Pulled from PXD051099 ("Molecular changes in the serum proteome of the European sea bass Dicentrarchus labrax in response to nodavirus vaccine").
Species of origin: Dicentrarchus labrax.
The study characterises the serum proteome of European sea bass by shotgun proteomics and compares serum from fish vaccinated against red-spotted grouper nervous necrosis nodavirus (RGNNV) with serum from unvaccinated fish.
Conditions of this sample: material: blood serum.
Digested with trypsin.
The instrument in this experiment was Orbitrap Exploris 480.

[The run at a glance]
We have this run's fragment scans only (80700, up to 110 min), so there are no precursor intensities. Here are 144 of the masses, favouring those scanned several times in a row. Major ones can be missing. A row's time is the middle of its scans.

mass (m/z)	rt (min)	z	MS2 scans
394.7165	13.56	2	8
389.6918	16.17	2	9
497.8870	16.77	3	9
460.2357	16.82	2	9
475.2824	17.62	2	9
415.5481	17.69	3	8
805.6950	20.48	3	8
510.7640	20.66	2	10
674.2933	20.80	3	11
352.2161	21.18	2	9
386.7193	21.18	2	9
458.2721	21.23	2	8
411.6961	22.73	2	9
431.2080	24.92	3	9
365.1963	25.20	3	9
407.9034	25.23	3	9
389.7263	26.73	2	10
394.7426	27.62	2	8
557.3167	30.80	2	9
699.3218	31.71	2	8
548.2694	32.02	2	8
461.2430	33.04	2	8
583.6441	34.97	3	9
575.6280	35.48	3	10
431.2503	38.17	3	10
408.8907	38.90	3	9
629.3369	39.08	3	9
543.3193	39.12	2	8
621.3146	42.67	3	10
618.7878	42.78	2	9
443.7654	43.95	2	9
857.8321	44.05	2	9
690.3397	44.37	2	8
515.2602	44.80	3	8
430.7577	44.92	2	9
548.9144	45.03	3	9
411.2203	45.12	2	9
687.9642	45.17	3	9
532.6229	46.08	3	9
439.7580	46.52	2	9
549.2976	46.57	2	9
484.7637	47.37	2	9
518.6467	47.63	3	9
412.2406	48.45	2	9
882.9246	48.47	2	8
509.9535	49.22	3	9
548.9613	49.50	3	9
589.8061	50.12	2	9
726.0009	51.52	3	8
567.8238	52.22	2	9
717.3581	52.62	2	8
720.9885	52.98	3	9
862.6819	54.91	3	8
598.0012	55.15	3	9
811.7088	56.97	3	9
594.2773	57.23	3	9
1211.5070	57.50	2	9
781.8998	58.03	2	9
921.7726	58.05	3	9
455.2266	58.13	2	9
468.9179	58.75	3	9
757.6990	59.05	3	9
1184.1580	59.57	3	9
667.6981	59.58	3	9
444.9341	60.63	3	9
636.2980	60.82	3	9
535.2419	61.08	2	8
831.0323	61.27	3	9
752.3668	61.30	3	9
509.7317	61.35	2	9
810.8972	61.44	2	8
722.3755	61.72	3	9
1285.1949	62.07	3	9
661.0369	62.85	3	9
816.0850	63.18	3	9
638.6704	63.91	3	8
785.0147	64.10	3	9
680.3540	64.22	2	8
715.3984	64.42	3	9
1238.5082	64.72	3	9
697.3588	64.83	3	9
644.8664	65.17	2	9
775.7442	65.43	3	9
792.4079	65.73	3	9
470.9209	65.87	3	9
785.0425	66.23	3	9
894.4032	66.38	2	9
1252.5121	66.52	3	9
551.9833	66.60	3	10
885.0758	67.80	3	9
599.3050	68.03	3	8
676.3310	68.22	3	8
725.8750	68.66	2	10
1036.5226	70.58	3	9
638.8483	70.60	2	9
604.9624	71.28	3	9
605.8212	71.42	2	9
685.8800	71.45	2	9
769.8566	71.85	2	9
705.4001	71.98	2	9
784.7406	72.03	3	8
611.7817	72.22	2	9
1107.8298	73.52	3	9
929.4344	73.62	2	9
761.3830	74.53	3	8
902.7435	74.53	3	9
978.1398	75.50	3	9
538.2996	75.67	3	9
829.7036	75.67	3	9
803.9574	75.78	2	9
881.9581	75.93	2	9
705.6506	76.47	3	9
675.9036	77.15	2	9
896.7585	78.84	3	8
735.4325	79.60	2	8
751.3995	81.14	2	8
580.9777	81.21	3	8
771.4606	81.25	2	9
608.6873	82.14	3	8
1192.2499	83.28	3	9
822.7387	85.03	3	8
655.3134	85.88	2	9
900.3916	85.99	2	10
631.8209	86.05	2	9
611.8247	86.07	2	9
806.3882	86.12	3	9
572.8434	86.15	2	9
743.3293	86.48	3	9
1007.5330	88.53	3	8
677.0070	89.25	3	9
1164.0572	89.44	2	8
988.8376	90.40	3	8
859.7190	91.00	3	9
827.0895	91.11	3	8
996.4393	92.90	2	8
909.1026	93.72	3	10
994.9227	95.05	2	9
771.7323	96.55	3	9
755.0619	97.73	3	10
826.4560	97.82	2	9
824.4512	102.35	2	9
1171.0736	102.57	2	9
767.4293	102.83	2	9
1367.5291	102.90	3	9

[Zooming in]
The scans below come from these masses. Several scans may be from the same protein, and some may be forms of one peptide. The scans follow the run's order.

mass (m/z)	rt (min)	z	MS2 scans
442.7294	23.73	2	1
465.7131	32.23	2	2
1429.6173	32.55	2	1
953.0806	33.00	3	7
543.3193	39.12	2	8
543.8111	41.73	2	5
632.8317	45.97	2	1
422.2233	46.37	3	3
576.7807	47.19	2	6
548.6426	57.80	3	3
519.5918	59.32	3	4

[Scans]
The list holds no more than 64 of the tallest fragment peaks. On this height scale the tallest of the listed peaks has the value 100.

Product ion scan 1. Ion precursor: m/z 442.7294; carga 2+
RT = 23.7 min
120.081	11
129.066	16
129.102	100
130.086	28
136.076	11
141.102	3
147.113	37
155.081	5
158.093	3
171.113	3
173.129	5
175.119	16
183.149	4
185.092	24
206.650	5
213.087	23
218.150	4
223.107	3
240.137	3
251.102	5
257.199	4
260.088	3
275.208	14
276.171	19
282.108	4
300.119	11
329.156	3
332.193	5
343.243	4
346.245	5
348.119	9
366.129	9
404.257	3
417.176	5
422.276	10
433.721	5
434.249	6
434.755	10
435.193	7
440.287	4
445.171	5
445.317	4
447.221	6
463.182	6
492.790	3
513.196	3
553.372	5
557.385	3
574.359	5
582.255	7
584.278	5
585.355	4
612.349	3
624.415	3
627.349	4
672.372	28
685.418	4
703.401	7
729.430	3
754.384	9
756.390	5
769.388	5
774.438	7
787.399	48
Hits:
1. PDSYFKK, probability 99%
Source protein: Fibrinogen gamma chain (A0A8C4IIX8)
Identified fragments:
147.11,y1
275.21,y2
422.28,y3
672.37,y5
787.40,y6
213.09,b2
300.12,b3
463.18,b4
129.10,y1-H2O
130.09,y1-NH3
257.20,y2-H2O
769.39,y6-H2O
282.11,b3-H2O
445.17,b4-H2O
185.09,a2
433.72,prec-H2O++
223.11,int(SY-CO)
251.10,int(SY)
276.17,int(FK)
348.12,int(DSY-H2O)
366.13,int(DSY)
513.20,int(DSYF)
120.08,F immonium
136.08,Y immonium

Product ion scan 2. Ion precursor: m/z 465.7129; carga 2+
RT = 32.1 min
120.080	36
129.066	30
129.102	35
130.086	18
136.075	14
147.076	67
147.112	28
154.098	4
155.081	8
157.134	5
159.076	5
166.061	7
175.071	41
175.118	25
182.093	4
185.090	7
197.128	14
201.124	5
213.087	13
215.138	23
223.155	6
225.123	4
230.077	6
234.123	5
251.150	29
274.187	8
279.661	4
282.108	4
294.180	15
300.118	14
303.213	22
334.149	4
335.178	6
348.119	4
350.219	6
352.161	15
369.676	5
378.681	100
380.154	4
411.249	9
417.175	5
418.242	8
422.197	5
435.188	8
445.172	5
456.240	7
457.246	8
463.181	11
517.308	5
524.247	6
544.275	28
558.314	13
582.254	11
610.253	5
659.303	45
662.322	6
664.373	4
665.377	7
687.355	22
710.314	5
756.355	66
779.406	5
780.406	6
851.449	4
Hits:
1. SSPDSYFK, probability 99%
Source protein: Fibrinogen gamma chain (A0A8C4IIX8)
Identified fragments:
147.11,y1
294.18,y2
457.25,y3
544.28,y4
659.30,y5
756.36,y6
378.68,y6++
422.20,y7++
175.07,b2
129.10,y1-H2O
130.09,y1-NH3
369.68,y6-H2O++
147.08,a2
185.09,int(SP)
213.09,int(PD)
282.11,int(SPD-H2O)
300.12,int(SPD)
463.18,int(PDSY)
610.25,int(PDSYF)
120.08,F immonium
136.08,Y immonium
Probably mixed in: QAIDNADFVDKR [z=3] - y1 175.12, y2 303.21, y3 418.24, y4 517.31, y5 664.37, y6 779.41

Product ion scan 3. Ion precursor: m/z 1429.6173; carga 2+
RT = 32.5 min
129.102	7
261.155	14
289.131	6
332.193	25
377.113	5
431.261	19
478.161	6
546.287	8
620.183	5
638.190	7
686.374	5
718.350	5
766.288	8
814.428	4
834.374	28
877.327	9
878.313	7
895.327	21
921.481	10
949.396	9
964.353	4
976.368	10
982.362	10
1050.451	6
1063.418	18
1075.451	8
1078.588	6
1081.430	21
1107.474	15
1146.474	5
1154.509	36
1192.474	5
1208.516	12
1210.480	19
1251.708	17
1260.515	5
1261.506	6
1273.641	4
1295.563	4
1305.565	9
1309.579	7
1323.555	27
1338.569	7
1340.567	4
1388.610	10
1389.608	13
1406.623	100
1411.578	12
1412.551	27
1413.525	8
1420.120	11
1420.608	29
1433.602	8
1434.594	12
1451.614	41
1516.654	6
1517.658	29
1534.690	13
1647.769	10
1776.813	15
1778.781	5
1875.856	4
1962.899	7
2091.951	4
Hits:
1. C(+57.02)SETC(+57.02)KESVEIQPTTGTDC(+57.02)QDVANK as its M+1 isotope, probability 99%
Source protein: Fibrinogen gamma chain (A0A8C4IIX8)
Identified fragments:
261.16,y2
332.19,y3
431.26,y4
546.29,y5
834.37,y7
949.40,y8
1050.45,y9
1107.47,y10
1208.52,y11
1309.58,y12
1406.62,y13
1534.69,y14
1647.77,y15
1776.81,y16
1875.86,y17
1962.90,y18
2091.95,y19
377.11,b3
478.16,b4
638.19,b5
766.29,b6
895.33,b7
982.36,b8
1081.43,b9
1210.48,b10
1323.56,b11
1451.61,b12
129.10,y1-H2O
1388.61,y13-H2O
1389.61,y13-NH3
1516.65,y14-H2O
1517.66,y14-NH3
620.18,b5-H2O
877.33,b7-H2O
964.35,b8-H2O
1063.42,b9-H2O
1192.47,b10-H2O
1433.60,b12-H2O
1434.59,b12-NH3
1295.56,a11
1420.12,prec-H2O++
1420.61,prec-NH3++
289.13,int(C(+57.02)K)

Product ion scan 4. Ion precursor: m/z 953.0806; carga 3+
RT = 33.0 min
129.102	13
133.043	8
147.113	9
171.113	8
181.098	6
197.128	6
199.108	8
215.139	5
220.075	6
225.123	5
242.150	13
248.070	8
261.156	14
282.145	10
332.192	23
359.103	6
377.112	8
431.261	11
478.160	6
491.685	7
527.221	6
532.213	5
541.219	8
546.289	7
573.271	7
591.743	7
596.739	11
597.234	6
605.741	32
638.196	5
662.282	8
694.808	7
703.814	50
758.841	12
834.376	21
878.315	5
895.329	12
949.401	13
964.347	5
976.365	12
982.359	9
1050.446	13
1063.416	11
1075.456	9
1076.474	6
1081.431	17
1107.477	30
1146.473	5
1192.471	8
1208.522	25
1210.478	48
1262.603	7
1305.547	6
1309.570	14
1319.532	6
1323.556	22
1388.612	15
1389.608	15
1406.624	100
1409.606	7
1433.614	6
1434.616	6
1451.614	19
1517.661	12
Hits:
1. C(+57.02)SETC(+57.02)KESVEIQPTTGTDC(+57.02)QDVANK, probability 99%
Source protein: Fibrinogen gamma chain (A0A8C4IIX8)
Identified fragments:
147.11,y1
261.16,y2
332.19,y3
431.26,y4
546.29,y5
834.38,y7
949.40,y8
1050.45,y9
1107.48,y10
1208.52,y11
1309.57,y12
1406.62,y13
703.81,y13++
248.07,b2
377.11,b3
478.16,b4
638.20,b5
895.33,b7
982.36,b8
491.69,b8++
1081.43,b9
541.22,b9++
1210.48,b10
605.74,b10++
1323.56,b11
662.28,b11++
1451.61,b12
129.10,y1-H2O
1388.61,y13-H2O
1389.61,y13-NH3
694.81,y13-H2O++
1517.66,y14-NH3
758.84,y14-H2O++
359.10,b3-H2O
964.35,b8-H2O
1063.42,b9-H2O
532.21,b9-H2O++
1192.47,b10-H2O
596.74,b10-H2O++
1305.55,b11-H2O
1433.61,b12-H2O
133.04,a1
220.08,a2
171.11,int(VA)
181.10,int(PT-H2O)
199.11,int(PT)
242.15,int(IQ)
1434.62,b12-H2O M+1

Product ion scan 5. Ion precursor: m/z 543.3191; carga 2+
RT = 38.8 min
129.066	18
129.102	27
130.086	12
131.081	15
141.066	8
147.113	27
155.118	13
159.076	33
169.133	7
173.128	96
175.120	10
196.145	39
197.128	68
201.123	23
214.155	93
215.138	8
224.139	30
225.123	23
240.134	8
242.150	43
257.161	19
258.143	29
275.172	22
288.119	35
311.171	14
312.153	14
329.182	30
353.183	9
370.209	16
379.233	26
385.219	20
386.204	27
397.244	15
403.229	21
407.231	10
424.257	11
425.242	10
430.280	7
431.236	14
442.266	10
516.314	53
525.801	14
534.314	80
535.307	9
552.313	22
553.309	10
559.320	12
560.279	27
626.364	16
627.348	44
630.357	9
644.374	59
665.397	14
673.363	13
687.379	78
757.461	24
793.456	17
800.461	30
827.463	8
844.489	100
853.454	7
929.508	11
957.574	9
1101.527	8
Hits:
1. QLSIQLQQK, probability 99%
Source protein: Fibrinogen gamma chain (A0A8C4IIX8)
Identified fragments:
147.11,y1
275.17,y2
403.23,y3
516.31,y4
644.37,y5
757.46,y6
379.23,y6++
844.49,y7
957.57,y8
242.15,b2
329.18,b3
442.27,b4
129.10,y1-H2O
130.09,y1-NH3
257.16,y2-H2O
258.14,y2-NH3
385.22,y3-H2O
386.20,y3-NH3
627.35,y5-NH3
827.46,y7-NH3
224.14,b2-H2O
225.12,b2-NH3
311.17,b3-H2O
312.15,b3-NH3
424.26,b4-H2O
425.24,b4-NH3
552.31,b5-H2O
665.40,b6-H2O
793.46,b7-H2O
214.16,a2
534.31,prec-H2O++
173.13,int(LS-CO)
201.12,int(LS)
370.21,int(QLQ)
Probably mixed in: SAEIGAEALAR [z=2] - b2 159.08, y1 175.12, b3 288.12, y4 430.28, y5 559.32, y6 630.36, y7 687.38, y8 800.46, y9 929.51

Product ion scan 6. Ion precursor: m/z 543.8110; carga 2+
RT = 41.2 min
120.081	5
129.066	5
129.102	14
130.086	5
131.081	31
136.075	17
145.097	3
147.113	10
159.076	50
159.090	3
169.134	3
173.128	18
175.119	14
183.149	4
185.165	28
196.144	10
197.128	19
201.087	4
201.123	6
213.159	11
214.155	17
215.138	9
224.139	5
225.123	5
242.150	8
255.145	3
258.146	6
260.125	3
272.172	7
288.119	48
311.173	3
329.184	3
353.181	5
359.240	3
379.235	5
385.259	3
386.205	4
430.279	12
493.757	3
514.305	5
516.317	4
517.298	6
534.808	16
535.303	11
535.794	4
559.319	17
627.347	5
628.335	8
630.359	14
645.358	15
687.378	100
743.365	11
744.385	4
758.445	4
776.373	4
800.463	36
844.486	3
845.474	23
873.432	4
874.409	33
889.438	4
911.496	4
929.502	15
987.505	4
Hits:
1. QLSIQLQQ(+0.98)K, probability 45%
2. QLSIQLQ(+0.98)QK, probability 45%
3. QLSIQ(+0.98)LQQK, probability 5%
The doubt is over which residue is modified.
Source protein: Fibrinogen gamma chain (A0A8C4IIX8)
Identified fragments (top candidate):
147.11,y1
517.30,y4
645.36,y5
758.45,y6
845.47,y7
242.15,b2
329.18,b3
129.10,y1-H2O
130.09,y1-NH3
258.15,y2-H2O
386.21,y3-H2O
628.34,y5-NH3
224.14,b2-H2O
225.12,b2-NH3
311.17,b3-H2O
214.16,a2
534.81,prec-H2O++
535.30,prec-NH3++

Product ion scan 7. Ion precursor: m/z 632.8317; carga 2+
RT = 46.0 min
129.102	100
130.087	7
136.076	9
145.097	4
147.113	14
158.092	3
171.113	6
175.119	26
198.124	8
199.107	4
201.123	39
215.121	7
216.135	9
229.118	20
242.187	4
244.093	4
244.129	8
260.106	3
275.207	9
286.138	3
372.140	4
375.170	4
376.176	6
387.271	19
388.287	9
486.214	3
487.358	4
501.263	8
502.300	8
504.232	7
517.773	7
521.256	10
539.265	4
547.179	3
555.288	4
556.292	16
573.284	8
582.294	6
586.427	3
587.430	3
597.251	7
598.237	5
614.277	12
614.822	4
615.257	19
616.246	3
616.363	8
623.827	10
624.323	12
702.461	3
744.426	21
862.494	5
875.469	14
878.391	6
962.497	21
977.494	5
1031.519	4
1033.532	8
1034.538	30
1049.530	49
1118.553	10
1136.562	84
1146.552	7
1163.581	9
Hits:
1. KSSSMLEDVLR, probability 99%
Source protein: Fibrinogen gamma chain (A0A8C4IIX8)
Identified fragments:
175.12,y1
387.27,y3
502.30,y4
744.43,y6
875.47,y7
962.50,y8
1049.53,y9
1136.56,y10
216.14,b2
878.39,b8
158.09,y1-NH3
1031.52,y9-H2O
1118.55,y10-H2O
198.12,b2-H2O
199.11,b2-NH3
286.14,b3-NH3
623.83,prec-H2O++
624.32,prec-NH3++

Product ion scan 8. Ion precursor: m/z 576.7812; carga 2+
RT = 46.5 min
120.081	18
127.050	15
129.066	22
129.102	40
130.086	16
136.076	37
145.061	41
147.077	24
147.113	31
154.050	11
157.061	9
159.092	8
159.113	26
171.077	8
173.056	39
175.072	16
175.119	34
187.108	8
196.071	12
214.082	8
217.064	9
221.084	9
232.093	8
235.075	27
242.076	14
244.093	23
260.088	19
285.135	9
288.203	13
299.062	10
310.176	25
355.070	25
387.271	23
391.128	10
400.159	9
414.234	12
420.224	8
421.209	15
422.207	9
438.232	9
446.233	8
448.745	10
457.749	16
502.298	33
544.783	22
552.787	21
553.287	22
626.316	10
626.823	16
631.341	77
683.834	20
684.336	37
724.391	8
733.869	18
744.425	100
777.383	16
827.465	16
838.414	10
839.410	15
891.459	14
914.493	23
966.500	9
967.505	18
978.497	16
Against scan 7, the neutral mass is about 112.10 Da lighter. The peaks in common include scan 7's y1, y3, y4 and y6.
Hits:
1. SSSM(+15.99)LEDVLR, probability 99%
Source protein: Fibrinogen gamma chain (A0A8C4IIX8)
Identified fragments:
175.12,y1
288.20,y2
387.27,y3
502.30,y4
631.34,y5
744.43,y6
891.46,y7
446.23,y7++
978.50,y8
175.07,b2
827.47,y7-CH4SO
414.23,y7-CH4SO++
914.49,y8-CH4SO
157.06,b2-H2O
244.09,b3-H2O
391.13,b4-H2O
147.08,a2
544.78,prec-CH4SO++
Probably mixed in: DGSVDFHKDWVQYK [z=3] - y1 147.11, b2 173.06, b3 260.09, y2 310.18, y3 438.23, y6 838.41, y7 966.50

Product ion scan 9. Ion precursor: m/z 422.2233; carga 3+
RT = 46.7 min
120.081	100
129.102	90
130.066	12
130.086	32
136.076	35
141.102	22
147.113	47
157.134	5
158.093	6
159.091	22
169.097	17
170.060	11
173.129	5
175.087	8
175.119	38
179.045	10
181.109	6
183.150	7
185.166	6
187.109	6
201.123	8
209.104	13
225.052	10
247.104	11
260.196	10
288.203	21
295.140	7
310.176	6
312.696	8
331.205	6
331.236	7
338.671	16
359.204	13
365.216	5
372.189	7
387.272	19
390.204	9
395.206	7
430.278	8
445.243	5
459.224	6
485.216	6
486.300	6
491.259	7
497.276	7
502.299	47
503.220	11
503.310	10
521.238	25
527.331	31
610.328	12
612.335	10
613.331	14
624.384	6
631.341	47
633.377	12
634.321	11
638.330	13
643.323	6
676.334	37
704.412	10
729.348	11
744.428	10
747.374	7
Same neutral mass as scan 7, at another charge. The peaks in common include scan 7's y1, y3, y4 and y6.
Hits:
1. KSSSMLEDVLR, probability 99%
Source protein: Fibrinogen gamma chain (A0A8C4IIX8)
Identified fragments:
175.12,y1
288.20,y2
387.27,y3
502.30,y4
631.34,y5
744.43,y6
521.24,b5
634.32,b6
158.09,y1-NH3
613.33,y5-H2O
372.19,b4-H2O

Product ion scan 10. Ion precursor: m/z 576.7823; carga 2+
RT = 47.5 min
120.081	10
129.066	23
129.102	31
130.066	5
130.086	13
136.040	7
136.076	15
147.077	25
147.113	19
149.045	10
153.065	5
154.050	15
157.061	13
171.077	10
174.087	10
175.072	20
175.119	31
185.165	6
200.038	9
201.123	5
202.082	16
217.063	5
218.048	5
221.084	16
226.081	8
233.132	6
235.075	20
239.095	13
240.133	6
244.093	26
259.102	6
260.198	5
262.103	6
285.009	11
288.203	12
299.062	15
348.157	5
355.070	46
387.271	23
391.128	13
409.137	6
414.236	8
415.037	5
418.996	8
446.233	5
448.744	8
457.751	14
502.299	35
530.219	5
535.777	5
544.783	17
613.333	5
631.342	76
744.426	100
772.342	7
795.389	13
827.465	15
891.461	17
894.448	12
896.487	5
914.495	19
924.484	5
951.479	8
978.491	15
The same precursor as scan 8. Shared peaks include that scan's y2, y3, y4, y5, y6, y7, y7++ and y8.
Hits:
1. SSSM(+15.99)LEDVLR, probability 99%
Source protein: Fibrinogen gamma chain (A0A8C4IIX8)
Identified fragments:
175.12,y1
288.20,y2
387.27,y3
502.30,y4
631.34,y5
744.43,y6
891.46,y7
446.23,y7++
978.49,y8
175.07,b2
262.10,b3
409.14,b4
613.33,y5-H2O
827.47,y7-CH4SO
414.24,y7-CH4SO++
914.50,y8-CH4SO
157.06,b2-H2O
244.09,b3-H2O
391.13,b4-H2O
147.08,a2
544.78,prec-CH4SO++
217.06,int(SM(+15.99)-H2O)
235.08,int(SM(+15.99))
348.16,int(SM(+15.99)L)

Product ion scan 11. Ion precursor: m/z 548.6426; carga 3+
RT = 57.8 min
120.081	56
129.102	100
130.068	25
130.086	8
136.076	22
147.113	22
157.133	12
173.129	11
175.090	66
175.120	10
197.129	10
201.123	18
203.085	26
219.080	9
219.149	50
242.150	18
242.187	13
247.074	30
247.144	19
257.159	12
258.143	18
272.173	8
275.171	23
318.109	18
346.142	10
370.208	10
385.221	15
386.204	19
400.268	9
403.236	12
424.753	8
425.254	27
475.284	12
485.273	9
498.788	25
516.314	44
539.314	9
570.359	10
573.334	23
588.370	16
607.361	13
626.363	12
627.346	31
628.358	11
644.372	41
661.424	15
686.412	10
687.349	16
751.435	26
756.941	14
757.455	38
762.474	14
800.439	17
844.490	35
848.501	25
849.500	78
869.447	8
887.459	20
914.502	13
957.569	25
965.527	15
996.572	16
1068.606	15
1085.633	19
Compared with scan 5, this peptide measures about 558.28 Da heavier. Recurring here: that scan's y1, y2, y4, y5, y6, y7 and y8. Shifted by that mass: scan 5's b2 to 800.44 (b7 here), b3 to 887.46 (b8 here).
Hits:
1. MADLKQLSIQLQQK, probability 99%
Source protein: Fibrinogen gamma chain (A0A8C4IIX8)
Identified fragments:
147.11,y1
275.17,y2
516.31,y4
644.37,y5
757.46,y6
844.49,y7
957.57,y8
1085.63,y9
607.36,y10++
756.94,y13++
203.09,b2
318.11,b3
687.35,b6
800.44,b7
887.46,b8
129.10,y1-H2O
130.09,y1-NH3
257.16,y2-H2O
258.14,y2-NH3
385.22,y3-H2O
386.20,y3-NH3
627.35,y5-NH3
1068.61,y9-NH3
869.45,b8-H2O
175.09,a2
370.21,int(QLQ)
485.27,int(DLKQ)

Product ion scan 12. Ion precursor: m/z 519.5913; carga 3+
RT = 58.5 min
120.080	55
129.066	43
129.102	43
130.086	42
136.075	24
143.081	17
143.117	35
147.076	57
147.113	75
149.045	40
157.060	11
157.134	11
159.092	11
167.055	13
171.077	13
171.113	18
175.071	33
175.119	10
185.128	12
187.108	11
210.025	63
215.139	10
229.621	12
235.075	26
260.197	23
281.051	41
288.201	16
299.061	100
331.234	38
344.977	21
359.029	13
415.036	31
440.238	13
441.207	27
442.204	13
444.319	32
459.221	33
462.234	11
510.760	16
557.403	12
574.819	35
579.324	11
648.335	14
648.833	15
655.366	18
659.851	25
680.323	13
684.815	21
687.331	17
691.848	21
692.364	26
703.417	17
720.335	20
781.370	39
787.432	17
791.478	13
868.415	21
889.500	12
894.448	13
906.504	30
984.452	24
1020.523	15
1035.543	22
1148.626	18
Relative to scan 10, the neutral mass is about 404.20 Da heavier. Recurring here: that scan's b2. Moved by the same mass: scan 10's y1 to 579.32 (y4 here), y3 to 791.48 (y6 here), y4 to 906.50 (y7 here), y5 to 1035.54 (y8 here), y6 to 1148.63 (y9 here).
Hits:
1. SSSM(+15.99)LEDVLRFEK, probability 99%
Source protein: Fibrinogen gamma chain (A0A8C4IIX8)
Identified fragments:
147.11,y1
579.32,y4
791.48,y6
906.50,y7
1035.54,y8
1148.63,y9
574.82,y9++
648.34,y10++
691.85,y11++
175.07,b2
129.10,y1-H2O
130.09,y1-NH3
659.85,y11-CH4SO++
157.06,b2-H2O
147.08,a2
120.08,F immonium
648.83,y10++ M+1

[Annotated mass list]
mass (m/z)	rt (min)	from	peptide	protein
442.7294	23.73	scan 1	PDSYFKK	Fibrinogen gamma chain (A0A8C4IIX8)
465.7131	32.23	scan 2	SSPDSYFK	Fibrinogen gamma chain (A0A8C4IIX8)
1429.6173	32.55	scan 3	C(+57.02)SETC(+57.02)KESVEIQPTTGTDC(+57.02)QDVANK as its M+1 isotope	Fibrinogen gamma chain (A0A8C4IIX8)
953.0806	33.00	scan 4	C(+57.02)SETC(+57.02)KESVEIQPTTGTDC(+57.02)QDVANK	Fibrinogen gamma chain (A0A8C4IIX8)
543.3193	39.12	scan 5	QLSIQLQQK	Fibrinogen gamma chain (A0A8C4IIX8)
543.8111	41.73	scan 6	QLSIQLQQ(+0.98)K (site uncertain)	Fibrinogen gamma chain (A0A8C4IIX8)
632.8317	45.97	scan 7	KSSSMLEDVLR	Fibrinogen gamma chain (A0A8C4IIX8)
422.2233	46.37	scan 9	KSSSMLEDVLR	Fibrinogen gamma chain (A0A8C4IIX8)
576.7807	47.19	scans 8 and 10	SSSM(+15.99)LEDVLR	Fibrinogen gamma chain (A0A8C4IIX8)
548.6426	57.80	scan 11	MADLKQLSIQLQQK	Fibrinogen gamma chain (A0A8C4IIX8)
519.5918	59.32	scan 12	SSSM(+15.99)LEDVLRFEK	Fibrinogen gamma chain (A0A8C4IIX8)

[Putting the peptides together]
- Scans 1, 2, 3, 4, 5, 6, 7, 8, 9, 10, 11 and 12: 8 peptides of Fibrinogen gamma chain (A0A8C4IIX8). These scans cover residues 97-118 and 141-179 of its 431 residues.